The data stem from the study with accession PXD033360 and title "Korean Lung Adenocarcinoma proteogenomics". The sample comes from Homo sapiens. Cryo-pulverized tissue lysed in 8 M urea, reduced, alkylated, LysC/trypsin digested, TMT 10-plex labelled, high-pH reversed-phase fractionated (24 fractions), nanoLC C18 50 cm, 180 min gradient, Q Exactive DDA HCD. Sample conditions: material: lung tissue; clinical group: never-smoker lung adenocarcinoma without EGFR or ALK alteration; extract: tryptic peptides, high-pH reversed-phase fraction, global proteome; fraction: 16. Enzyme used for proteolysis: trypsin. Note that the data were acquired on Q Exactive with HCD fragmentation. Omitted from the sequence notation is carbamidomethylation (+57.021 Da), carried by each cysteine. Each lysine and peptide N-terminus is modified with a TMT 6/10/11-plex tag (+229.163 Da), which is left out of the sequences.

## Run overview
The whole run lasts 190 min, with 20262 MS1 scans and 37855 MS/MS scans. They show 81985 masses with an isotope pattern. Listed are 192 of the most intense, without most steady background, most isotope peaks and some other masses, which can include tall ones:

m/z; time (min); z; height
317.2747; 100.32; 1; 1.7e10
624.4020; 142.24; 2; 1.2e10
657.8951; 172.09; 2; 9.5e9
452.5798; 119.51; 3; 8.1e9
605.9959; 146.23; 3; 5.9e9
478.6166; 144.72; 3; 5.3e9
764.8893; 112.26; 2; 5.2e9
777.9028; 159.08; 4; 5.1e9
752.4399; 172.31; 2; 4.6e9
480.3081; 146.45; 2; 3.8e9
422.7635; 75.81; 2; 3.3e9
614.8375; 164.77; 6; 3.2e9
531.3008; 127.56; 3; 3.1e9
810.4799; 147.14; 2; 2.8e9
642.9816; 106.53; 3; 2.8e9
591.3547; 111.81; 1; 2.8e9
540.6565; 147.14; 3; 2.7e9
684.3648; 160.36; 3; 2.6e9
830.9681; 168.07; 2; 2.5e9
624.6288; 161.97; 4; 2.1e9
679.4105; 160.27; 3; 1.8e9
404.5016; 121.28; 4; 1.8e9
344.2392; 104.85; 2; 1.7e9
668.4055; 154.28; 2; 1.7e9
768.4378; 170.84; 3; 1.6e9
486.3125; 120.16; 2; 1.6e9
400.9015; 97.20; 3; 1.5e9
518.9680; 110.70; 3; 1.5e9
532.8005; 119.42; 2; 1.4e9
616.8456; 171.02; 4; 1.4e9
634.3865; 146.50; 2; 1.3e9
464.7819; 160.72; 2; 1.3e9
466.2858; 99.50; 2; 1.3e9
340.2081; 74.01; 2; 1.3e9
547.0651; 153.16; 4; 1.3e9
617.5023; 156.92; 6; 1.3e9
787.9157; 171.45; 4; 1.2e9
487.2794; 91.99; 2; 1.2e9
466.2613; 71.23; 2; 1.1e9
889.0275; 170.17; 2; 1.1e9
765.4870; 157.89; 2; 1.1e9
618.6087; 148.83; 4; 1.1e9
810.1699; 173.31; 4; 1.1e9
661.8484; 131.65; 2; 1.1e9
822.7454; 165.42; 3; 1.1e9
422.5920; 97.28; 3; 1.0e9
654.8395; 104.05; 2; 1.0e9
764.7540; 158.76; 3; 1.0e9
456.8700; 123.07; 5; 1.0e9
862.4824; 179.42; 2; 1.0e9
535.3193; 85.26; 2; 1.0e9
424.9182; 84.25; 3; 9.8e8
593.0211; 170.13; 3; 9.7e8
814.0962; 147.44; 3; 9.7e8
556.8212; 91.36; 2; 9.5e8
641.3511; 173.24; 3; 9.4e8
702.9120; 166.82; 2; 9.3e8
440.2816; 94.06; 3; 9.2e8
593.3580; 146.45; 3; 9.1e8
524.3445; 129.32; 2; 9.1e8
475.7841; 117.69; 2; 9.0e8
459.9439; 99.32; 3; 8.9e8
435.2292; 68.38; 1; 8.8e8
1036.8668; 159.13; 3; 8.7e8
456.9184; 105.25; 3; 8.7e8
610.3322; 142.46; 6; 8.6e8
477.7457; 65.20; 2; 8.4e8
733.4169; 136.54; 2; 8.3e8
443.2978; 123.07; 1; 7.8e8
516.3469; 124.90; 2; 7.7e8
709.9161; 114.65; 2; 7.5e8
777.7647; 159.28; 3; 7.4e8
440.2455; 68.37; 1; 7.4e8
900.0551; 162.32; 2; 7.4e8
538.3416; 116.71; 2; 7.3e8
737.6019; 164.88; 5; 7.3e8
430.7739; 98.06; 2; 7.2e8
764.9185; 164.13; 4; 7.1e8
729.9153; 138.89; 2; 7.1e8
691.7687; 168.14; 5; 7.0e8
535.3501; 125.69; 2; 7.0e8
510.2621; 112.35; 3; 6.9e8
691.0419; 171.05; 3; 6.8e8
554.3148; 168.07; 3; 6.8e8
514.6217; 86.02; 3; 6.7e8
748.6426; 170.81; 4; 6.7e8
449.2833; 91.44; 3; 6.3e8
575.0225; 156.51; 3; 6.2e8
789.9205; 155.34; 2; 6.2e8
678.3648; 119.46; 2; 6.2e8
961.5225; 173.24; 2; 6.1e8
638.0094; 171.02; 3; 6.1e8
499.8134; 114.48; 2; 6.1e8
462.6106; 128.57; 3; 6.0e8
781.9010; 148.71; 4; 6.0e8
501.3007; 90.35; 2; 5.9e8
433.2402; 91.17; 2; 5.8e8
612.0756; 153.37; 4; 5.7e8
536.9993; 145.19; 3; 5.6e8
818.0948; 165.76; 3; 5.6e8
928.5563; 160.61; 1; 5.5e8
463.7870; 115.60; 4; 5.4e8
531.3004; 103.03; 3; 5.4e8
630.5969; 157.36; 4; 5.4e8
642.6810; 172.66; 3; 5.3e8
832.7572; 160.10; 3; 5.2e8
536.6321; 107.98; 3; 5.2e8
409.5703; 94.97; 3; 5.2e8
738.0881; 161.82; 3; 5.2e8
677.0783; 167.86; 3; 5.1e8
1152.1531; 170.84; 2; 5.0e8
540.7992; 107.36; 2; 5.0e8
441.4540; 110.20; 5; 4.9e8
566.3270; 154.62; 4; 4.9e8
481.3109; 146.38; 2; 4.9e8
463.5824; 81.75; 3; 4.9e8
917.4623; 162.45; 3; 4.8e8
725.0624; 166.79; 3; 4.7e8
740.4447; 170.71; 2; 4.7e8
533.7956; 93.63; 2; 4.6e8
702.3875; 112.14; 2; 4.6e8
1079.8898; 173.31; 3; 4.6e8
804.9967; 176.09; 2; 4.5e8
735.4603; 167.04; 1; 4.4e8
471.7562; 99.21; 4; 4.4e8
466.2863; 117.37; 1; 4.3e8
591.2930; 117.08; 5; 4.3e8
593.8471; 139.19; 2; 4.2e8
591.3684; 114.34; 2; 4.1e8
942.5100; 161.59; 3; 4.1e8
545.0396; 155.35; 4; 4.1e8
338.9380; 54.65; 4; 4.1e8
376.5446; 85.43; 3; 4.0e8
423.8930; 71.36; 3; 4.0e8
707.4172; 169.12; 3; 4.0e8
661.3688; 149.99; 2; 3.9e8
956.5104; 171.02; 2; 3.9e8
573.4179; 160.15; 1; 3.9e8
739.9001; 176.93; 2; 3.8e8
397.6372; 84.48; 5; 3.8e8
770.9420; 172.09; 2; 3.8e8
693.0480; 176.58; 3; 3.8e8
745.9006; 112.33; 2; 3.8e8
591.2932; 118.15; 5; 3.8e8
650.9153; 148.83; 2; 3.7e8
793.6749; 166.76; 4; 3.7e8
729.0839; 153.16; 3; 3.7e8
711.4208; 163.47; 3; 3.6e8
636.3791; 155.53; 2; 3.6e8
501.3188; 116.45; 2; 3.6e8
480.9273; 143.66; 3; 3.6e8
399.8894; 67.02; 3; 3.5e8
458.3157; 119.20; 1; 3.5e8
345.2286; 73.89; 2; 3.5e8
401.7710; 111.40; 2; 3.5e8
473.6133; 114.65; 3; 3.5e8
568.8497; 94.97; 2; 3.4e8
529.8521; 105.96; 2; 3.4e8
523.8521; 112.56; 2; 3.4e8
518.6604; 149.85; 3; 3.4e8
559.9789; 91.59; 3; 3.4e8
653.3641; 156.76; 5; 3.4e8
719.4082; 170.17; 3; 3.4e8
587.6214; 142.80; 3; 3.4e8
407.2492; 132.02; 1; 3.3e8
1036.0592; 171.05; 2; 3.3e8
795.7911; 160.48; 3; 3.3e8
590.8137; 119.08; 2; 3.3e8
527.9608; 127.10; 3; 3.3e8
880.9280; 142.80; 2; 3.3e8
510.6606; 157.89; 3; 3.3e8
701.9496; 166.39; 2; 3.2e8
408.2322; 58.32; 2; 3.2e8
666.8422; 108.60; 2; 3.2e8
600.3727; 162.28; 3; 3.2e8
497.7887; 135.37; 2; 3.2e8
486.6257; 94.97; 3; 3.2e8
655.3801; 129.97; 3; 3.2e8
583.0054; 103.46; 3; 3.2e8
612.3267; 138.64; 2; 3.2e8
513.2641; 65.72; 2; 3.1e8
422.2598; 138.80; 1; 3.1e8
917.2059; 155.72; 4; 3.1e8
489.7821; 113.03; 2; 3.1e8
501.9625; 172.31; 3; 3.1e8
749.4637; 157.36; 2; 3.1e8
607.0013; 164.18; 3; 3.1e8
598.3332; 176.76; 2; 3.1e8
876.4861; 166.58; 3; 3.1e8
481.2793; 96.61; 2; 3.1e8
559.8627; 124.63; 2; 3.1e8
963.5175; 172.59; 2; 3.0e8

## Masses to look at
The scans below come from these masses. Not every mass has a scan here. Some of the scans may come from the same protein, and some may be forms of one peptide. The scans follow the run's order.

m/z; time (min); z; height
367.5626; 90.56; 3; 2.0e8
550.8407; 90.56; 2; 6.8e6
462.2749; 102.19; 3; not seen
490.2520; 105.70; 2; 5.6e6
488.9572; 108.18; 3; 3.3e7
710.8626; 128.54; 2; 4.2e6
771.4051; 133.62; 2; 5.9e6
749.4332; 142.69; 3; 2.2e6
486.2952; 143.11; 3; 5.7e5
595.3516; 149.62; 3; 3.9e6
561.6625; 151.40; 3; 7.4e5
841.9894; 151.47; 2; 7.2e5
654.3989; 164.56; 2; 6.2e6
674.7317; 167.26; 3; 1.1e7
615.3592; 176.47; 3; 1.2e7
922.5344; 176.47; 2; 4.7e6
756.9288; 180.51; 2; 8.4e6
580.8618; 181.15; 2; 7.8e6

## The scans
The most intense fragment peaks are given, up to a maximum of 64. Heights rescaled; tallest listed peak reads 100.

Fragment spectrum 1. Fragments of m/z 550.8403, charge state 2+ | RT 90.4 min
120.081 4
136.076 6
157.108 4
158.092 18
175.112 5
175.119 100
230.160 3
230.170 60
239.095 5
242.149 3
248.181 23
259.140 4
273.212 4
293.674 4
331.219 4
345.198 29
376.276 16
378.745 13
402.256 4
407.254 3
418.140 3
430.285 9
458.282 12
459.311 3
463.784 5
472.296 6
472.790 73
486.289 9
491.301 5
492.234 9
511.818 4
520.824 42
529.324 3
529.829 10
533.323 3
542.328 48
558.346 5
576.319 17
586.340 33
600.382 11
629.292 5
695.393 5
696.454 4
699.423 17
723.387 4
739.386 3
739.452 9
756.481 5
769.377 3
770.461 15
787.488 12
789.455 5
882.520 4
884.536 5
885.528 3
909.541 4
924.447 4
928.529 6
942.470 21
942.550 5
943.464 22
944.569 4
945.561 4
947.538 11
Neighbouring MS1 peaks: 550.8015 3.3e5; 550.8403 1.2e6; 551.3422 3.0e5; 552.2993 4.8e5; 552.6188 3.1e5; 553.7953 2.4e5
Putative peptide: DIQLARR
ID confidence: 0.95
From: Histone H3.3 (H3-3A, P84243) (or a close relative)
Assigned peaks:
120.081 4 unassigned
136.076 6 unassigned
157.108 4 y1-H2O
158.092 18 y1-NH3
175.112 5 unassigned
175.119 100 y1
230.160 3 unassigned
230.170 60 intact tag
239.095 5 unassigned
242.149 3 internal IQ
248.181 23 unassigned
259.140 4 unassigned
273.212 4 unassigned
293.674 4 unassigned
331.219 4 y2
345.198 29 b1
376.276 16 unassigned
378.745 13 y6^2
402.256 4 y3
407.254 3 unassigned
418.140 3 unassigned
430.285 9 a2
458.282 12 b2
459.311 3 unassigned
463.784 5 b6^2
472.296 6 unassigned
472.790 73 unassigned
486.289 9 unassigned
491.301 5 unassigned
492.234 9 unassigned
511.818 4 unassigned
520.824 42 unassigned
529.324 3 unassigned
529.829 10 unassigned
533.323 3 unassigned
542.328 48 prec-NH3^2
558.346 5 a3
576.319 17 unassigned
586.340 33 b3
600.382 11 unassigned
629.292 5 unassigned
695.393 5 unassigned
696.454 4 unassigned
699.423 17 b4
723.387 4 unassigned
739.386 3 unassigned
739.452 9 y6-NH3
756.481 5 y6
769.377 3 unassigned
770.461 15 b5
787.488 12 unassigned
789.455 5 unassigned
882.520 4 unassigned
884.536 5 unassigned
885.528 3 unassigned
909.541 4 b6-NH3
924.447 4 unassigned
928.529 6 unassigned
942.470 21 unassigned
942.550 5 unassigned
943.464 22 unassigned
944.569 4 unassigned
945.561 4 unassigned
947.538 11 unassigned

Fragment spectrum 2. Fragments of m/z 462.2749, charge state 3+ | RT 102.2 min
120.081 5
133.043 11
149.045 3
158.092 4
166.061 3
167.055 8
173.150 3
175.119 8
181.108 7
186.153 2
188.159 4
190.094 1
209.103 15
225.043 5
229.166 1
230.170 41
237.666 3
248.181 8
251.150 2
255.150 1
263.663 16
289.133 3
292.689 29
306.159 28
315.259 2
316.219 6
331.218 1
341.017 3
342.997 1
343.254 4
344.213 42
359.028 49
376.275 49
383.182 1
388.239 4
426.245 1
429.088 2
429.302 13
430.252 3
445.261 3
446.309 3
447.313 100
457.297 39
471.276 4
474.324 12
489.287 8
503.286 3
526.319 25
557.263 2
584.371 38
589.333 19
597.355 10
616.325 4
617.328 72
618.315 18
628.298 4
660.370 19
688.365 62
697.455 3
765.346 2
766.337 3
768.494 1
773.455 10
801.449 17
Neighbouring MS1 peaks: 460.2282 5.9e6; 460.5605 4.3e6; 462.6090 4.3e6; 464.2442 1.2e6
Putative peptide: NLCAIHAK
ID confidence: 0.99
From: Histone H3.3 (H3-3A, P84243) (or a close relative)
Assigned peaks:
120.081 5 unassigned
133.043 11 immonium C(cam)
149.045 3 unassigned
158.092 4 unassigned
166.061 3 unassigned
167.055 8 unassigned
173.150 3 unassigned
175.119 8 unassigned
181.108 7 internal HA-CO
186.153 2 unassigned
188.159 4 unassigned
190.094 1 unassigned
209.103 15 internal HA
225.043 5 unassigned
229.166 1 unassigned
230.170 41 intact tag
237.666 3 unassigned
248.181 8 unassigned
251.150 2 internal IH
255.150 1 unassigned
263.663 16 unassigned
289.133 3 unassigned
292.689 29 y3^2
306.159 28 unassigned
315.259 2 unassigned
316.219 6 a1
331.218 1 unassigned
341.017 3 unassigned
342.997 1 unassigned
343.254 4 unassigned
344.213 42 b1
359.028 49 unassigned
376.275 49 y1
383.182 1 unassigned
388.239 4 unassigned
426.245 1 unassigned
429.088 2 unassigned
429.302 13 a2
430.252 3 unassigned
445.261 3 unassigned
446.309 3 unassigned
447.313 100 y2
457.297 39 b2
471.276 4 unassigned
474.324 12 unassigned
489.287 8 unassigned
503.286 3 unassigned
526.319 25 unassigned
557.263 2 unassigned
584.371 38 y3
589.333 19 a3
597.355 10 unassigned
616.325 4 unassigned
617.328 72 b3
618.315 18 unassigned
628.298 4 unassigned
660.370 19 a4
688.365 62 b4
697.455 3 y4
765.346 2 unassigned
766.337 3 unassigned
768.494 1 y5
773.455 10 a5
801.449 17 b5

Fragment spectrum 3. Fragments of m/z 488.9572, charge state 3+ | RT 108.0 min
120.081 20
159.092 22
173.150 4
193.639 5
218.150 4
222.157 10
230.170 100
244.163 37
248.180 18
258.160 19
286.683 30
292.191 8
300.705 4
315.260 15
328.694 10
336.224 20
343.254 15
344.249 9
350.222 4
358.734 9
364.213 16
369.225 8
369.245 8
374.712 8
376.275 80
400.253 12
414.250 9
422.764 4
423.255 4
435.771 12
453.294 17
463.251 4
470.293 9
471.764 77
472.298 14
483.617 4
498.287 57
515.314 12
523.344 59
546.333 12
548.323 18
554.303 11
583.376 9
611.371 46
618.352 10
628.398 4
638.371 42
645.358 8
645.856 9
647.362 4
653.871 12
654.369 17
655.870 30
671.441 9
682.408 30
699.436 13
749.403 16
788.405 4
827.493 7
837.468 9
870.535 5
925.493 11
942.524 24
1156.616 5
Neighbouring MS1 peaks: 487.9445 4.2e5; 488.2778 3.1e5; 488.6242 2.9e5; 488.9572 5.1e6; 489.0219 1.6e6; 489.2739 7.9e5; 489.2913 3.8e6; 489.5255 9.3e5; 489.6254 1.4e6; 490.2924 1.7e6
Putative peptide: REIAQDFK
ID confidence: 0.99
From: Histone H3.3 (H3-3A, P84243) (or a close relative)
Assigned peaks:
120.081 20 immonium F
159.092 22 unassigned
173.150 4 unassigned
193.639 5 b1^2
218.150 4 unassigned
222.157 10 unassigned
230.170 100 intact tag
244.163 37 unassigned
248.180 18 unassigned
258.160 19 b2^2
286.683 30 unassigned
292.191 8 unassigned
300.705 4 unassigned
315.260 15 unassigned
328.694 10 unassigned
336.224 20 unassigned
343.254 15 unassigned
344.249 9 unassigned
350.222 4 b4^2
358.734 9 unassigned
364.213 16 unassigned
369.225 8 unassigned
369.245 8 unassigned
374.712 8 y4-H2O^2
376.275 80 y1
400.253 12 unassigned
414.250 9 b5^2
422.764 4 unassigned
423.255 4 unassigned
435.771 12 unassigned
453.294 17 unassigned
463.251 4 b6-NH3^2
470.293 9 unassigned
471.764 77 b6^2
472.298 14 unassigned
483.617 4 unassigned
498.287 57 b2-NH3
515.314 12 b2
523.344 59 y2
546.333 12 unassigned
548.323 18 unassigned
554.303 11 unassigned
583.376 9 unassigned
611.371 46 b3-NH3
618.352 10 unassigned
628.398 4 b3
638.371 42 y3
645.358 8 unassigned
645.856 9 unassigned
647.362 4 unassigned
653.871 12 unassigned
654.369 17 unassigned
655.870 30 unassigned
671.441 9 a4
682.408 30 b4-NH3
699.436 13 b4
749.403 16 y4-NH3
788.405 4 unassigned
827.493 7 b5
837.468 9 y5
870.535 5 unassigned
925.493 11 b6-NH3
942.524 24 b6
1156.616 5 unassigned

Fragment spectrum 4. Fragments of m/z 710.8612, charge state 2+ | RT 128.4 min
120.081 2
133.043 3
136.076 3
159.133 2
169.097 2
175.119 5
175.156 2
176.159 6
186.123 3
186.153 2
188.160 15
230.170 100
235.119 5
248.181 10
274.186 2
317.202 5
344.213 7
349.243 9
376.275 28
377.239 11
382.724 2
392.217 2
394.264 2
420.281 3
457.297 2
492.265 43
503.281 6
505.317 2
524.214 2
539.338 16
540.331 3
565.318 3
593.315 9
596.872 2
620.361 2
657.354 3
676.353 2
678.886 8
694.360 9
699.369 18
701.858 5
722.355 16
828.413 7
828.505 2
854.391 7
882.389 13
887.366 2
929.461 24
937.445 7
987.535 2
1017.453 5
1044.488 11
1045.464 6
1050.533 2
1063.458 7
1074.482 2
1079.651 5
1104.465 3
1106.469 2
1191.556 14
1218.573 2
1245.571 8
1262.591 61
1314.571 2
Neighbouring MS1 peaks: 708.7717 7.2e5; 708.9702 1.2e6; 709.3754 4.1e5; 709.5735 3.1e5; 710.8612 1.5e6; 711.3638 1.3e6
Putative peptide: FDTECYK
ID confidence: 0.99
From: Cytochrome P450 3A5 (CYP3A5, P20815)
Assigned peaks:
120.081 2 immonium F
133.043 3 immonium C(cam)
136.076 3 immonium Y
159.133 2 unassigned
169.097 2 unassigned
175.119 5 unassigned
175.156 2 unassigned
176.159 6 unassigned
186.123 3 unassigned
186.153 2 unassigned
188.160 15 unassigned
230.170 100 intact tag
235.119 5 unassigned
248.181 10 unassigned
274.186 2 unassigned
317.202 5 unassigned
344.213 7 unassigned
349.243 9 a1
376.275 28 y1
377.239 11 b1
382.724 2 unassigned
392.217 2 unassigned
394.264 2 unassigned
420.281 3 unassigned
457.297 2 unassigned
492.265 43 b2
503.281 6 unassigned
505.317 2 unassigned
524.214 2 unassigned
539.338 16 y2
540.331 3 unassigned
565.318 3 a3
593.315 9 b3
596.872 2 unassigned
620.361 2 unassigned
657.354 3 unassigned
676.353 2 unassigned
678.886 8 unassigned
694.360 9 a4
699.369 18 y3
701.858 5 prec-H2O^2
722.355 16 b4
828.413 7 y4
828.505 2 unassigned
854.391 7 a5
882.389 13 b5
887.366 2 unassigned
929.461 24 y5
937.445 7 unassigned
987.535 2 unassigned
1017.453 5 unassigned
1044.488 11 y6
1045.464 6 unassigned
1050.533 2 unassigned
1063.458 7 unassigned
1074.482 2 unassigned
1079.651 5 unassigned
1104.465 3 unassigned
1106.469 2 unassigned
1191.556 14 unassigned
1218.573 2 unassigned
1245.571 8 unassigned
1262.591 61 unassigned
1314.571 2 unassigned

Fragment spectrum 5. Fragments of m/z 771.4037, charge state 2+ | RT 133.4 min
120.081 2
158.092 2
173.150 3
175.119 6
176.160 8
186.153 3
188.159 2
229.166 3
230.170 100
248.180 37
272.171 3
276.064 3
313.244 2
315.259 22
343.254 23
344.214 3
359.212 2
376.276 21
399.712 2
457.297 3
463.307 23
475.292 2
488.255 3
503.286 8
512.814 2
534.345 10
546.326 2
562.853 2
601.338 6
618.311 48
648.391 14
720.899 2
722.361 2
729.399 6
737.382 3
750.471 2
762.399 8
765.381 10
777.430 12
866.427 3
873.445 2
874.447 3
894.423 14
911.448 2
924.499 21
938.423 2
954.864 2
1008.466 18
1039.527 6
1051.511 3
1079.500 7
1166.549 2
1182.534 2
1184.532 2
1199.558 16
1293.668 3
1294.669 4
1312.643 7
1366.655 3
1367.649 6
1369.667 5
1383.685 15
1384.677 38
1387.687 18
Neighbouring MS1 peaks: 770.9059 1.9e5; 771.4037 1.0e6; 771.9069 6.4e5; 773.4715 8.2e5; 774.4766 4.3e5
Putative peptide: ICDFENASK
ID confidence: 0.99
From: Peroxisomal multifunctional enzyme type 2 (HSD17B4, P51659)
Assigned peaks:
120.081 2 immonium F
158.092 2 unassigned
173.150 3 unassigned
175.119 6 unassigned
176.160 8 unassigned
186.153 3 unassigned
188.159 2 unassigned
229.166 3 unassigned
230.170 100 intact tag
248.180 37 unassigned
272.171 3 unassigned
276.064 3 internal CD
313.244 2 unassigned
315.259 22 a1
343.254 23 b1
344.214 3 unassigned
359.212 2 unassigned
376.276 21 y1
399.712 2 unassigned
457.297 3 unassigned
463.307 23 y2
475.292 2 a2
488.255 3 unassigned
503.286 8 b2
512.814 2 unassigned
534.345 10 y3
546.326 2 unassigned
562.853 2 unassigned
601.338 6 unassigned
618.311 48 b3
648.391 14 y4
720.899 2 unassigned
722.361 2 unassigned
729.399 6 unassigned
737.382 3 a4
750.471 2 unassigned
762.399 8 prec-H2O^2
765.381 10 b4
777.430 12 y5
866.427 3 a5
873.445 2 unassigned
874.447 3 unassigned
894.423 14 b5
911.448 2 unassigned
924.499 21 y6
938.423 2 unassigned
954.864 2 unassigned
1008.466 18 b6
1039.527 6 y7
1051.511 3 a7
1079.500 7 b7
1166.549 2 unassigned
1182.534 2 y8-NH3
1184.532 2 unassigned
1199.558 16 y8
1293.668 3 unassigned
1294.669 4 unassigned
1312.643 7 unassigned
1366.655 3 unassigned
1367.649 6 unassigned
1369.667 5 unassigned
1383.685 15 unassigned
1384.677 38 unassigned
1387.687 18 unassigned

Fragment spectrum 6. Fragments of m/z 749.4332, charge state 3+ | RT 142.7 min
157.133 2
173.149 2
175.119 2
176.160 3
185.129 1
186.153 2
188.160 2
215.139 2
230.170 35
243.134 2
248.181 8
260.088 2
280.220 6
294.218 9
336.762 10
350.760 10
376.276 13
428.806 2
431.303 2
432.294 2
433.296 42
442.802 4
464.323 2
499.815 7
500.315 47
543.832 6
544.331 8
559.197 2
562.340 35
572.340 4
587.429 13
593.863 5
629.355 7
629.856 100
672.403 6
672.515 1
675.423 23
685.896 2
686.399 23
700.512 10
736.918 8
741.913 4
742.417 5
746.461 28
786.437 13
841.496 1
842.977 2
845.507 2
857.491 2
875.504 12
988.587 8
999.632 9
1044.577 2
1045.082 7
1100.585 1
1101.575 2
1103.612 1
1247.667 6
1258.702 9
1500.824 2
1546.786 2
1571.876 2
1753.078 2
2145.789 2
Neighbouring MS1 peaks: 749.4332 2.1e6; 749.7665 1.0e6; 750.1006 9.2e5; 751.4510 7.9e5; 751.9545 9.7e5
Putative peptide: KLPSDSGDLEALEGK
ID confidence: 0.99
From: Ribosome quality control complex subunit NEMF (NEMF, O60524)
Assigned peaks:
157.133 2 internal AL-CO
173.149 2 unassigned
175.119 2 unassigned
176.160 3 unassigned
185.129 1 internal AL
186.153 2 unassigned
188.160 2 unassigned
215.139 2 internal LE-CO
230.170 35 intact tag
243.134 2 internal LE
248.181 8 unassigned
260.088 2 internal DSG
280.220 6 unassigned
294.218 9 b1^2
336.762 10 unassigned
350.760 10 b2^2
376.276 13 y1
428.806 2 unassigned
431.303 2 unassigned
432.294 2 unassigned
433.296 42 y2
442.802 4 b4^2
464.323 2 unassigned
499.815 7 unassigned
500.315 47 b5^2
543.832 6 b6^2
544.331 8 y3-H2O
559.197 2 internal PSDSGD
562.340 35 y3
572.340 4 b7^2
587.429 13 b1
593.863 5 unassigned
629.355 7 unassigned
629.856 100 b8^2
672.403 6 unassigned
672.515 1 a2
675.423 23 y4
685.896 2 unassigned
686.399 23 b9^2
700.512 10 b2
736.918 8 unassigned
741.913 4 b10-H2O^2
742.417 5 b10-H2O^2 M+1
746.461 28 y5
786.437 13 b11^2
841.496 1 unassigned
842.977 2 b12^2
845.507 2 unassigned
857.491 2 y6-H2O
875.504 12 y6
988.587 8 y7
999.632 9 b5
1044.577 2 unassigned
1045.082 7 unassigned
1100.585 1 unassigned
1101.575 2 unassigned
1103.612 1 y8
1247.667 6 y10
1258.702 9 b8
1500.824 2 b10
1546.786 2 y13
1571.876 2 b11
1753.078 2 unassigned
2145.789 2 unassigned

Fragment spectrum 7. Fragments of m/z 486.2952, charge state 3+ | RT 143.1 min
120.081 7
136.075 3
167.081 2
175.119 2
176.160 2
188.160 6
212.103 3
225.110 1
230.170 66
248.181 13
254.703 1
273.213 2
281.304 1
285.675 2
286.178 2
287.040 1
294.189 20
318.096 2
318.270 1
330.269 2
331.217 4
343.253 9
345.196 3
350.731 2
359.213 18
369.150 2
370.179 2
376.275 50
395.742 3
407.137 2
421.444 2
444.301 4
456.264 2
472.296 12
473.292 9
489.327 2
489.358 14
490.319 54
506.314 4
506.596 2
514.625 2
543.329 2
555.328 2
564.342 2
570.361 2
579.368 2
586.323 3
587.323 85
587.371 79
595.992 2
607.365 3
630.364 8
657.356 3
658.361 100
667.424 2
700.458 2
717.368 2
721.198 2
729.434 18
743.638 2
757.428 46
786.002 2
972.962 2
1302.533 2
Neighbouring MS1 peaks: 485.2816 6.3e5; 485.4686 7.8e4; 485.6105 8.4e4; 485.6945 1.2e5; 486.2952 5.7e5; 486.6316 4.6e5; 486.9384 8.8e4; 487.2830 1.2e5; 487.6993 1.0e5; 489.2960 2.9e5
Putative peptide: EIDAVLPNK
ID confidence: 0.99
From: Cytochrome P450 3A5 (CYP3A5, P20815) (or a close relative)
Assigned peaks:
120.081 7 unassigned
136.075 3 unassigned
167.081 2 unassigned
175.119 2 unassigned
176.160 2 unassigned
188.160 6 unassigned
212.103 3 internal PN
225.110 1 unassigned
230.170 66 intact tag
248.181 13 unassigned
254.703 1 unassigned
273.213 2 unassigned
281.304 1 unassigned
285.675 2 y3-NH3^2
286.178 2 unassigned
287.040 1 unassigned
294.189 20 y3^2
318.096 2 unassigned
318.270 1 unassigned
330.269 2 unassigned
331.217 4 a1
343.253 9 unassigned
345.196 3 unassigned
350.731 2 y4^2
359.213 18 b1
369.150 2 unassigned
370.179 2 unassigned
376.275 50 y1
395.742 3 unassigned
407.137 2 unassigned
421.444 2 unassigned
444.301 4 a2
456.264 2 unassigned
472.296 12 b2
473.292 9 y2-NH3
489.327 2 unassigned
489.358 14 unassigned
490.319 54 y2
506.314 4 unassigned
506.596 2 unassigned
514.625 2 unassigned
543.329 2 unassigned
555.328 2 unassigned
564.342 2 unassigned
570.361 2 unassigned
579.368 2 unassigned
586.323 3 unassigned
587.323 85 b3
587.371 79 y3
595.992 2 unassigned
607.365 3 unassigned
630.364 8 a4
657.356 3 unassigned
658.361 100 b4
667.424 2 unassigned
700.458 2 y4
717.368 2 unassigned
721.198 2 unassigned
729.434 18 a5
743.638 2 unassigned
757.428 46 b5
786.002 2 unassigned
972.962 2 unassigned
1302.533 2 unassigned

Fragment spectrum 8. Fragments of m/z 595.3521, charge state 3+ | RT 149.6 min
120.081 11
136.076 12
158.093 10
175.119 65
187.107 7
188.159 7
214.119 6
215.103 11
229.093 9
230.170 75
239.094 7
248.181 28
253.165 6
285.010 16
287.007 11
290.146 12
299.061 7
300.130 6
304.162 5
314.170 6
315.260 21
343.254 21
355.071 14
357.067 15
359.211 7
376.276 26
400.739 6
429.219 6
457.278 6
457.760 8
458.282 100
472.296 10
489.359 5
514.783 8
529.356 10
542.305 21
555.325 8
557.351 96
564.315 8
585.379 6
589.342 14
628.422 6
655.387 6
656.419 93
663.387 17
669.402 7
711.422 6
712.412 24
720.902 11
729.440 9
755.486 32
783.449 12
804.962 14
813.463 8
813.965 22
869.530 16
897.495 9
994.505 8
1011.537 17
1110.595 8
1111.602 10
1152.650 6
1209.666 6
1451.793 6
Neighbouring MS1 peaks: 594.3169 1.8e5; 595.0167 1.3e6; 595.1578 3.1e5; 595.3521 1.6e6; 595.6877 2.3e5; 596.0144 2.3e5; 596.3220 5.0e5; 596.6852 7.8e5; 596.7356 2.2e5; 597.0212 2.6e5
Putative peptide: IDVVVNNAGILRDR selected as M+1
ID confidence: 0.99
From: Peroxisomal multifunctional enzyme type 2 (HSD17B4, P51659)
Assigned peaks:
120.081 11 unassigned
136.076 12 unassigned
158.093 10 y1-NH3
175.119 65 y1
187.107 7 internal DV-CO
188.159 7 unassigned
214.119 6 internal VN
215.103 11 internal DV
229.093 9 internal NN
230.170 75 intact tag
239.094 7 unassigned
248.181 28 unassigned
253.165 6 unassigned
285.010 16 unassigned
287.007 11 unassigned
290.146 12 y2
299.061 7 unassigned
300.130 6 internal NNA
304.162 5 unassigned
314.170 6 internal DVV
315.260 21 a1
343.254 21 b1
355.071 14 unassigned
357.067 15 unassigned
359.211 7 unassigned
376.276 26 unassigned
400.739 6 y7^2
429.219 6 y3-NH3
457.278 6 unassigned
457.760 8 y8^2
458.282 100 b2
472.296 10 unassigned
489.359 5 unassigned
514.783 8 y9^2
529.356 10 a3
542.305 21 y4-NH3
555.325 8 unassigned
557.351 96 b3
564.315 8 y10^2
585.379 6 unassigned
589.342 14 prec-NH3^3
628.422 6 a4
655.387 6 y5-NH3
656.419 93 b4
663.387 17 y12^2
669.402 7 unassigned
711.422 6 y6-H2O
712.412 24 y6-NH3
720.902 11 y13^2
729.440 9 y6
755.486 32 b5
783.449 12 y7-NH3
804.962 14 b13^2
813.463 8 unassigned
813.965 22 unassigned
869.530 16 b6
897.495 9 y8-NH3
994.505 8 unassigned
1011.537 17 y9-NH3
1110.595 8 y10-NH3
1111.602 10 y10-NH3 M+1
1152.650 6 unassigned
1209.666 6 y11-NH3
1451.793 6 unassigned

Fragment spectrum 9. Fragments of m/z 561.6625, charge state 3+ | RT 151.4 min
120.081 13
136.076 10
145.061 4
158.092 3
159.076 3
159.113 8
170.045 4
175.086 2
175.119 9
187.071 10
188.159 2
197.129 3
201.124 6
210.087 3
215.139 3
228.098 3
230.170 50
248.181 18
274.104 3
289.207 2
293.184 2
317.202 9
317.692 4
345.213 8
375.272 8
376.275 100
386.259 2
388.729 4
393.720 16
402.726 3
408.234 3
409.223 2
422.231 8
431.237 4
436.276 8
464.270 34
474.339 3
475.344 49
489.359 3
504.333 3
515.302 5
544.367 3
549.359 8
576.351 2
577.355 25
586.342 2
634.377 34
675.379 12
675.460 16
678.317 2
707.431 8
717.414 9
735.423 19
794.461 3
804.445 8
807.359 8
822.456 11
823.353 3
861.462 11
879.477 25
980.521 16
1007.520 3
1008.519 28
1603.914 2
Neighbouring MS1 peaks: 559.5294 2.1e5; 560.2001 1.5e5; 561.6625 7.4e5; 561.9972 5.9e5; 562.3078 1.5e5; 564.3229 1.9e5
Putative peptide: SFLGTSGELSVK
ID confidence: 0.99
From: Inactive tyrosine-protein kinase PEAK1 (PEAK1, Q9H792)
Assigned peaks:
120.081 13 immonium F
136.076 10 unassigned
145.061 4 internal SG
158.092 3 unassigned
159.076 3 internal GT
159.113 8 unassigned
170.045 4 unassigned
175.086 2 unassigned
175.119 9 unassigned
187.071 10 internal GE
188.159 2 unassigned
197.129 3 unassigned
201.124 6 internal LS
210.087 3 unassigned
215.139 3 unassigned
228.098 3 unassigned
230.170 50 intact tag
248.181 18 unassigned
274.104 3 internal SGE
289.207 2 a1
293.184 2 unassigned
317.202 9 b1
317.692 4 unassigned
345.213 8 unassigned
375.272 8 unassigned
376.275 100 y1
386.259 2 unassigned
388.729 4 unassigned
393.720 16 unassigned
402.726 3 unassigned
408.234 3 unassigned
409.223 2 unassigned
422.231 8 unassigned
431.237 4 unassigned
436.276 8 a2
464.270 34 b2
474.339 3 unassigned
475.344 49 y2
489.359 3 unassigned
504.333 3 unassigned
515.302 5 unassigned
544.367 3 y3-H2O
549.359 8 a3
576.351 2 unassigned
577.355 25 b3
586.342 2 unassigned
634.377 34 b4
675.379 12 y11-NH3^2
675.460 16 y4
678.317 2 unassigned
707.431 8 a5
717.414 9 b5-H2O
735.423 19 b5
794.461 3 a6
804.445 8 b6-H2O
807.359 8 unassigned
822.456 11 b6
823.353 3 unassigned
861.462 11 b7-H2O
879.477 25 b7
980.521 16 a8
1007.520 3 unassigned
1008.519 28 b8
1603.914 2 unassigned

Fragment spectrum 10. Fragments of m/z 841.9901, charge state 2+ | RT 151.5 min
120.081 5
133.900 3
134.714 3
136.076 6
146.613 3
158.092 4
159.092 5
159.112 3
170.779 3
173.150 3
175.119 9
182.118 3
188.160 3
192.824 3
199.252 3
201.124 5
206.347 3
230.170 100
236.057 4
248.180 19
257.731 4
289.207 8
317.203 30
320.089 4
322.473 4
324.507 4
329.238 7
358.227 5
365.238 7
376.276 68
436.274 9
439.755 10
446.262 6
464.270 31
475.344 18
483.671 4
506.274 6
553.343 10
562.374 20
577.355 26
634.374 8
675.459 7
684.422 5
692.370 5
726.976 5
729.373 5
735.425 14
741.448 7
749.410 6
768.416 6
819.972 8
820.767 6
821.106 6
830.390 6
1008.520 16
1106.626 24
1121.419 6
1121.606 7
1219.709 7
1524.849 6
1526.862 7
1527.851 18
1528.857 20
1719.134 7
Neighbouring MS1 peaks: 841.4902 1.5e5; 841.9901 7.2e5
Same neutral mass as scan 9, at another charge and at about the same time. Recurring here: that scan's b2, b3, b4, b5, b8, y1, y2 and y4.
Putative peptide: SFLGTSGELSVK
ID confidence: 0.99
From: Inactive tyrosine-protein kinase PEAK1 (PEAK1, Q9H792)
Assigned peaks:
120.081 5 immonium F
133.900 3 unassigned
134.714 3 unassigned
136.076 6 unassigned
146.613 3 unassigned
158.092 4 unassigned
159.092 5 unassigned
159.112 3 unassigned
170.779 3 unassigned
173.150 3 unassigned
175.119 9 unassigned
182.118 3 unassigned
188.160 3 unassigned
192.824 3 unassigned
199.252 3 unassigned
201.124 5 internal LS
206.347 3 unassigned
230.170 100 intact tag
236.057 4 unassigned
248.180 19 unassigned
257.731 4 unassigned
289.207 8 a1
317.203 30 b1
320.089 4 unassigned
322.473 4 unassigned
324.507 4 unassigned
329.238 7 unassigned
358.227 5 unassigned
365.238 7 unassigned
376.276 68 y1
436.274 9 a2
439.755 10 unassigned
446.262 6 b2-H2O
464.270 31 b2
475.344 18 y2
483.671 4 unassigned
506.274 6 unassigned
553.343 10 unassigned
562.374 20 y3
577.355 26 b3
634.374 8 b4
675.459 7 y4
684.422 5 unassigned
692.370 5 unassigned
726.976 5 unassigned
729.373 5 unassigned
735.425 14 b5
741.448 7 unassigned
749.410 6 unassigned
768.416 6 unassigned
819.972 8 unassigned
820.767 6 unassigned
821.106 6 unassigned
830.390 6 unassigned
1008.520 16 b8
1106.626 24 y9
1121.419 6 unassigned
1121.606 7 b9
1219.709 7 y10
1524.849 6 unassigned
1526.862 7 unassigned
1527.851 18 unassigned
1528.857 20 unassigned
1719.134 7 unassigned

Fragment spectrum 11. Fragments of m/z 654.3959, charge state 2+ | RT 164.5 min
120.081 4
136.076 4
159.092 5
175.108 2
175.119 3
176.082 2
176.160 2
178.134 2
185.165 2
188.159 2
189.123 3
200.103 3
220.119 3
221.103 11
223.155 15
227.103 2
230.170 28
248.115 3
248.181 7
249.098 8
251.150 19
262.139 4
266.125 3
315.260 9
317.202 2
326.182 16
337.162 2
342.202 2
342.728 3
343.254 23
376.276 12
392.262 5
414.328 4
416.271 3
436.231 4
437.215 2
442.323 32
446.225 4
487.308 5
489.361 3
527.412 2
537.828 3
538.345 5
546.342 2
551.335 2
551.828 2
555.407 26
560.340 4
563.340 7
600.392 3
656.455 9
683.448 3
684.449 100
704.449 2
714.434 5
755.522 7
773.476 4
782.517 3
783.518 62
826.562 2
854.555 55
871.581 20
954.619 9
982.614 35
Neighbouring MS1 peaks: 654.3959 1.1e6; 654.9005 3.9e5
Putative peptide: LVLEVAQHLG
ID confidence: 0.99
From: ATP synthase F(1) complex subunit beta, mitochondrial (ATP5F1B, P06576)
Assigned peaks:
120.081 4 unassigned
136.076 4 unassigned
159.092 5 unassigned
175.108 2 unassigned
175.119 3 unassigned
176.082 2 unassigned
176.160 2 unassigned
178.134 2 unassigned
185.165 2 unassigned
188.159 2 unassigned
189.123 3 y2
200.103 3 internal AQ
220.119 3 unassigned
221.103 11 unassigned
223.155 15 internal HL-CO
227.103 2 unassigned
230.170 28 intact tag
248.115 3 unassigned
248.181 7 unassigned
249.098 8 unassigned
251.150 19 internal HL
262.139 4 unassigned
266.125 3 internal QH
315.260 9 a1
317.202 2 unassigned
326.182 16 y3
337.162 2 internal AQH
342.202 2 internal VLE
342.728 3 unassigned
343.254 23 b1
376.276 12 unassigned
392.262 5 unassigned
414.328 4 a2
416.271 3 unassigned
436.231 4 y4-H2O
437.215 2 y4-NH3
442.323 32 b2
446.225 4 unassigned
487.308 5 unassigned
489.361 3 unassigned
527.412 2 a3
537.828 3 unassigned
538.345 5 unassigned
546.342 2 unassigned
551.335 2 b8-H2O^2
551.828 2 b8-NH3^2
555.407 26 b3
560.340 4 b8^2
563.340 7 unassigned
600.392 3 unassigned
656.455 9 a4
683.448 3 unassigned
684.449 100 b4
704.449 2 unassigned
714.434 5 unassigned
755.522 7 a5
773.476 4 unassigned
782.517 3 unassigned
783.518 62 b5
826.562 2 a6
854.555 55 b6
871.581 20 unassigned
954.619 9 a7
982.614 35 b7

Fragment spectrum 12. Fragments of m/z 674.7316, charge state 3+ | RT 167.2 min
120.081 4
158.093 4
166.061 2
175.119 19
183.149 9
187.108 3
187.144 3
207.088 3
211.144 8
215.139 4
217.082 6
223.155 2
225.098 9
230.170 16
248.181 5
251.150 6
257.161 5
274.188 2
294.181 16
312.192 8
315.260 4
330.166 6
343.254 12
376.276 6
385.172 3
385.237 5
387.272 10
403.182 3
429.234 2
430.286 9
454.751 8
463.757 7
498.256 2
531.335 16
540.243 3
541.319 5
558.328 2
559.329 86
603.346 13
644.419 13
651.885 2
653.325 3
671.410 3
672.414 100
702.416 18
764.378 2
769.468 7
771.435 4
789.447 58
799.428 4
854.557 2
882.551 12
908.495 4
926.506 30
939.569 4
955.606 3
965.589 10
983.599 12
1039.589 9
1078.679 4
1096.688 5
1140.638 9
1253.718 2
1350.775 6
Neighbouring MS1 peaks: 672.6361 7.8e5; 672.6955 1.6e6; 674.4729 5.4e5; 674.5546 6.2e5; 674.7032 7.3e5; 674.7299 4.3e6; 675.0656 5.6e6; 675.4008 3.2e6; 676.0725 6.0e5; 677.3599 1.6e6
Putative peptide: LSEIPLTLHSVSELVR
ID confidence: 0.99
From: Tyrosine-protein kinase BAZ1B (BAZ1B, Q9UIG0)
Assigned peaks:
120.081 4 unassigned
158.093 4 y1-NH3
166.061 2 unassigned
175.119 19 y1
183.149 9 internal IP-CO
187.108 3 internal SV
187.144 3 internal LT-CO
207.088 3 internal HS-H2O
211.144 8 internal IP
215.139 4 internal LT
217.082 6 internal SE
223.155 2 internal LH-CO
225.098 9 internal HS
230.170 16 intact tag
248.181 5 unassigned
251.150 6 internal LH
257.161 5 y2-NH3
274.188 2 y2
294.181 16 internal PLT-H2O
312.192 8 internal PLT
315.260 4 a1
330.166 6 internal SEI
343.254 12 b1
376.276 6 unassigned
385.172 3 unassigned
385.237 5 unassigned
387.272 10 y3
403.182 3 internal SVSE
429.234 2 internal VSEL
430.286 9 b2
454.751 8 y8-H2O^2
463.757 7 y8^2
498.256 2 unassigned
531.335 16 a3
540.243 3 unassigned
541.319 5 b3-H2O
558.328 2 unassigned
559.329 86 b3
603.346 13 y5
644.419 13 a4
651.885 2 b10-H2O^2
653.325 3 unassigned
671.410 3 unassigned
672.414 100 b4
702.416 18 y6
764.378 2 unassigned
769.468 7 b5
771.435 4 y7-H2O
789.447 58 y7
799.428 4 unassigned
854.557 2 a6
882.551 12 b6
908.495 4 y8-H2O
926.506 30 y8
939.569 4 unassigned
955.606 3 a7
965.589 10 b7-H2O
983.599 12 b7
1039.589 9 y9
1078.679 4 b8-H2O
1096.688 5 b8
1140.638 9 y10
1253.718 2 y11
1350.775 6 y12

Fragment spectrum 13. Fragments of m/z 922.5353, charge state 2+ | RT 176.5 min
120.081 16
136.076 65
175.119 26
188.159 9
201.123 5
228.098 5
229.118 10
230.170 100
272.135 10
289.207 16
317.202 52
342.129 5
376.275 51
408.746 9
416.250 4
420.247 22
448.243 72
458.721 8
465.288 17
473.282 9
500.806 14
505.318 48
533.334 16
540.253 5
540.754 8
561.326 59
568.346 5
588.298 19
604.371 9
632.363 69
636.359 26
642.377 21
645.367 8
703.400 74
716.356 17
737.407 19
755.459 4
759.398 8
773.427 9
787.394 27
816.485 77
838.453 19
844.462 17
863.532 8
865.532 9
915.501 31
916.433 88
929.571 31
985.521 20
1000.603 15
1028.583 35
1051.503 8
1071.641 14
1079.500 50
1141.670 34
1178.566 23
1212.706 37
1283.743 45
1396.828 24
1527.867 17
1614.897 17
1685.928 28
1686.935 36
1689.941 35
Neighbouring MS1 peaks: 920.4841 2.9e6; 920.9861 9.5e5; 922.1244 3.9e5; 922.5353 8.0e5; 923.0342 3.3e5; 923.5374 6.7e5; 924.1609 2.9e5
Putative peptide: SMLAALIAAQATALNR
ID confidence: 0.99
From: Ribonucleoprotein PTB-binding 1 (RAVER1, Q8IY67)
Assigned peaks:
120.081 16 unassigned
136.076 65 unassigned
175.119 26 y1
188.159 9 unassigned
201.123 5 unassigned
228.098 5 unassigned
229.118 10 unassigned
230.170 100 intact tag
272.135 10 y2-NH3
289.207 16 a1
317.202 52 b1
342.129 5 unassigned
376.275 51 unassigned
408.746 9 unassigned
416.250 4 unassigned
420.247 22 a2
448.243 72 b2
458.721 8 unassigned
465.288 17 unassigned
473.282 9 y4
500.806 14 unassigned
505.318 48 unassigned
533.334 16 a3
540.253 5 unassigned
540.754 8 unassigned
561.326 59 b3
568.346 5 unassigned
588.298 19 unassigned
604.371 9 a4
632.363 69 b4
636.359 26 unassigned
642.377 21 y13^2
645.367 8 y6
703.400 74 b5
716.356 17 unassigned
737.407 19 unassigned
755.459 4 unassigned
759.398 8 unassigned
773.427 9 y7
787.394 27 unassigned
816.485 77 b6
838.453 19 unassigned
844.462 17 y8
863.532 8 unassigned
865.532 9 unassigned
915.501 31 y9
916.433 88 unassigned
929.571 31 b7
985.521 20 unassigned
1000.603 15 b8
1028.583 35 y10
1051.503 8 unassigned
1071.641 14 b9
1079.500 50 unassigned
1141.670 34 y11
1178.566 23 unassigned
1212.706 37 y12
1283.743 45 y13
1396.828 24 y14
1527.867 17 y15
1614.897 17 unassigned
1685.928 28 unassigned
1686.935 36 unassigned
1689.941 35 unassigned

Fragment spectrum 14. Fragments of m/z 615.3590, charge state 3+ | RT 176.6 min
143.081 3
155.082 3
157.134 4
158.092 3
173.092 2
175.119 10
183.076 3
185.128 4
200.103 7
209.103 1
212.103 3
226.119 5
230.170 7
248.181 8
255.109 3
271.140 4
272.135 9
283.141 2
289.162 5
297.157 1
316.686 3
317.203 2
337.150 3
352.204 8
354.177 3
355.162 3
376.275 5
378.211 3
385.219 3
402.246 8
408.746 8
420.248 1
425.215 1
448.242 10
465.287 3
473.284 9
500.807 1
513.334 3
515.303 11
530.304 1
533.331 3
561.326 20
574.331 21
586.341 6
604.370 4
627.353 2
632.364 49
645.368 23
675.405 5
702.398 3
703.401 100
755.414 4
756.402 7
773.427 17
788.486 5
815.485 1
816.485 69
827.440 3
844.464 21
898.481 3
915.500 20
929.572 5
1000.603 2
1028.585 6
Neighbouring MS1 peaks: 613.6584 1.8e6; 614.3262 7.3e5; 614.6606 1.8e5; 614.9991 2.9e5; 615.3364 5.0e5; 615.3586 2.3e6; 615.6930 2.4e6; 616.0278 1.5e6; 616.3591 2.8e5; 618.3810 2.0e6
Same neutral mass as scan 13, in a different charge state and at about the same time. Shared peaks include scan 13's b8, y1, y4, y6, y7, y8, y9 and y10.
Putative peptide: SMLAALIAAQATALNR
ID confidence: 0.99
From: Ribonucleoprotein PTB-binding 1 (RAVER1, Q8IY67)
Assigned peaks:
143.081 3 internal AA
155.082 3 internal AT-H2O
157.134 4 internal LA-CO
158.092 3 y1-NH3
173.092 2 internal AT
175.119 10 y1
183.076 3 unassigned
185.128 4 internal LA
200.103 7 internal AQ
209.103 1 unassigned
212.103 3 unassigned
226.119 5 unassigned
230.170 7 intact tag
248.181 8 unassigned
255.109 3 unassigned
271.140 4 internal AAQ
272.135 9 y2-NH3
283.141 2 unassigned
289.162 5 y2
297.157 1 unassigned
316.686 3 unassigned
317.203 2 b1
337.150 3 unassigned
352.204 8 unassigned
354.177 3 unassigned
355.162 3 unassigned
376.275 5 unassigned
378.211 3 y7-H2O^2
385.219 3 y3-NH3
402.246 8 y3
408.746 8 unassigned
420.248 1 a2
425.215 1 unassigned
448.242 10 b2
465.287 3 unassigned
473.284 9 y4
500.807 1 unassigned
513.334 3 unassigned
515.303 11 unassigned
530.304 1 unassigned
533.331 3 a3
561.326 20 b3
574.331 21 y5
586.341 6 unassigned
604.370 4 a4
627.353 2 y6-H2O
632.364 49 b4
645.368 23 y6
675.405 5 a5
702.398 3 unassigned
703.401 100 b5
755.414 4 y7-H2O
756.402 7 y7-NH3
773.427 17 y7
788.486 5 a6
815.485 1 unassigned
816.485 69 b6
827.440 3 y8-NH3
844.464 21 y8
898.481 3 y9-NH3
915.500 20 y9
929.572 5 b7
1000.603 2 b8
1028.585 6 y10

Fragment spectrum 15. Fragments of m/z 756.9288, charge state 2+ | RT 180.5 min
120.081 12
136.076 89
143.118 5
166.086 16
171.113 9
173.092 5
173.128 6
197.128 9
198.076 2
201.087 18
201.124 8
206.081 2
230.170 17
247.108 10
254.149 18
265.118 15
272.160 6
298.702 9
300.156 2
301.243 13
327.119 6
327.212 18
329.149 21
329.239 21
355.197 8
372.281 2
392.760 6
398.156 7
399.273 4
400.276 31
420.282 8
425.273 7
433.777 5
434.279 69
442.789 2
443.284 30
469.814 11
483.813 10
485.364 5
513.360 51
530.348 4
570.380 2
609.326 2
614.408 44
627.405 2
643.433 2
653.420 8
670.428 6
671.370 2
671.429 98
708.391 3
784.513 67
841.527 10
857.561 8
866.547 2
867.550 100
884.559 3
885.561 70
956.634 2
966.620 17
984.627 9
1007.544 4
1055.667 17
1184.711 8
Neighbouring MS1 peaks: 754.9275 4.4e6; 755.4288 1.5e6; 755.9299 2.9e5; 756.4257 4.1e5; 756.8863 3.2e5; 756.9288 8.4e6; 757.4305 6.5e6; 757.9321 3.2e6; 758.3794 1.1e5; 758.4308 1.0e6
Putative peptide: VALTGLTVAEYF
ID confidence: 0.99
From: ATP synthase F(1) complex subunit beta, mitochondrial (ATP5F1B, P06576)
Assigned peaks:
120.081 12 immonium F
136.076 89 immonium Y
143.118 5 internal GL-CO
166.086 16 y1
171.113 9 internal GL
173.092 5 internal AE-CO
173.128 6 internal TV-CO
197.128 9 unassigned
198.076 2 unassigned
201.087 18 internal AE
201.124 8 internal TV
206.081 2 unassigned
230.170 17 intact tag
247.108 10 unassigned
254.149 18 internal LTG-H2O
265.118 15 unassigned
272.160 6 internal LTG
298.702 9 unassigned
300.156 2 internal VAE
301.243 13 a1
327.119 6 unassigned
327.212 18 unassigned
329.149 21 y2
329.239 21 b1
355.197 8 unassigned
372.281 2 a2
392.760 6 unassigned
398.156 7 unassigned
399.273 4 unassigned
400.276 31 b2
420.282 8 unassigned
425.273 7 unassigned
433.777 5 unassigned
434.279 69 unassigned
442.789 2 unassigned
443.284 30 unassigned
469.814 11 unassigned
483.813 10 unassigned
485.364 5 a3
513.360 51 b3
530.348 4 unassigned
570.380 2 unassigned
609.326 2 unassigned
614.408 44 b4
627.405 2 unassigned
643.433 2 a5
653.420 8 b5-H2O
670.428 6 unassigned
671.370 2 unassigned
671.429 98 b5
708.391 3 unassigned
784.513 67 b6
841.527 10 unassigned
857.561 8 a7
866.547 2 unassigned
867.550 100 b7-H2O
884.559 3 unassigned
885.561 70 b7
956.634 2 a8
966.620 17 b8-H2O
984.627 9 b8
1007.544 4 unassigned
1055.667 17 b9
1184.711 8 b10

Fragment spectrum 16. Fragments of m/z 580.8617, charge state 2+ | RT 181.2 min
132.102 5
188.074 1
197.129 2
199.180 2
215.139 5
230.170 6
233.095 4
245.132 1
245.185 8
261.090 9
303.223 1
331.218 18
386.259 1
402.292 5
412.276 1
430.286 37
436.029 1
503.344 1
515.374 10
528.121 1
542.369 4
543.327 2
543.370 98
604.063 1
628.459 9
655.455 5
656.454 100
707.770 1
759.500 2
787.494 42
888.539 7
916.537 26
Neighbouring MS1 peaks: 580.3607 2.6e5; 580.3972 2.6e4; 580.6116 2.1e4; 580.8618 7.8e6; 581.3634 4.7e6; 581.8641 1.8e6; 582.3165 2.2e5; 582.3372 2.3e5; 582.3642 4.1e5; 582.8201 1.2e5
Putative peptide: TVLIMELI
ID confidence: 0.99
From: ATP synthase F(1) complex subunit beta, mitochondrial (ATP5F1B, P06576)
Assigned peaks:
132.102 5 y1
188.074 1 unassigned
197.129 2 unassigned
199.180 2 unassigned
215.139 5 unassigned
230.170 6 intact tag
233.095 4 internal ME-CO
245.132 1 internal IM
245.185 8 y2
261.090 9 internal ME
303.223 1 a1
331.218 18 b1
386.259 1 unassigned
402.292 5 a2
412.276 1 b2-H2O
430.286 37 b2
436.029 1 unassigned
503.344 1 unassigned
515.374 10 a3
528.121 1 unassigned
542.369 4 unassigned
543.327 2 unassigned
543.370 98 b3
604.063 1 unassigned
628.459 9 a4
655.455 5 unassigned
656.454 100 b4
707.770 1 unassigned
759.500 2 a5
787.494 42 b5
888.539 7 a6
916.537 26 b6

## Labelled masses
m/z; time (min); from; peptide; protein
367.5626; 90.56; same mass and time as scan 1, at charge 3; DIQLARR; H3-3A (or a close relative)
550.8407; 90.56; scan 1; DIQLARR; H3-3A (or a close relative)
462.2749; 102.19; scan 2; NLCAIHAK; H3-3A (or a close relative)
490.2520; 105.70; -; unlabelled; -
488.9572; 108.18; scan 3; REIAQDFK; H3-3A (or a close relative)
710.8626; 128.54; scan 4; FDTECYK; CYP3A5
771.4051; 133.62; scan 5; ICDFENASK; HSD17B4
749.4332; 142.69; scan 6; KLPSDSGDLEALEGK; NEMF
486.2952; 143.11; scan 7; EIDAVLPNK; CYP3A5 (or a close relative)
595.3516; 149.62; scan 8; IDVVVNNAGILRDR selected as M+1; HSD17B4
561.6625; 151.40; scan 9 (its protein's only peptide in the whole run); SFLGTSGELSVK; PEAK1 (rests on one peptide)
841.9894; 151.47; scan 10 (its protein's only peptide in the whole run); SFLGTSGELSVK; PEAK1 (rests on one peptide)
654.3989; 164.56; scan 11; LVLEVAQHLG; ATP5F1B
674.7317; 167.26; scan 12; LSEIPLTLHSVSELVR; BAZ1B
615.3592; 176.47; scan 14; SMLAALIAAQATALNR; RAVER1
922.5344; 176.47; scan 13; SMLAALIAAQATALNR; RAVER1
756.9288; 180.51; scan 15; VALTGLTVAEYF; ATP5F1B
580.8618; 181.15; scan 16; TVLIMELI; ATP5F1B

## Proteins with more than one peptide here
- Scans 1, 2 and 3: 3 peptides of Histone H3.3 (H3-3A, P84243). These scans cover residues 73-80, 109-116 and 124-130 of its 136 residues. Each could also come from a close relative.
- Scans 4 and 7: 2 peptides of Cytochrome P450 3A5 (CYP3A5, P20815). These scans cover residues 60-66 and 334-342 of its 502 residues. 1 of the peptides could also come from a close relative.
- Scans 5 and 8: 2 peptides of Peroxisomal multifunctional enzyme type 2 (HSD17B4, P51659). These scans cover residues 93-106 and 276-284 of its 736 residues.
- Scans 11, 15 and 16: 3 peptides of ATP synthase F(1) complex subunit beta, mitochondrial (ATP5F1B, P06576). These scans cover residues 95-104, 213-220 and 282-293 of its 529 residues.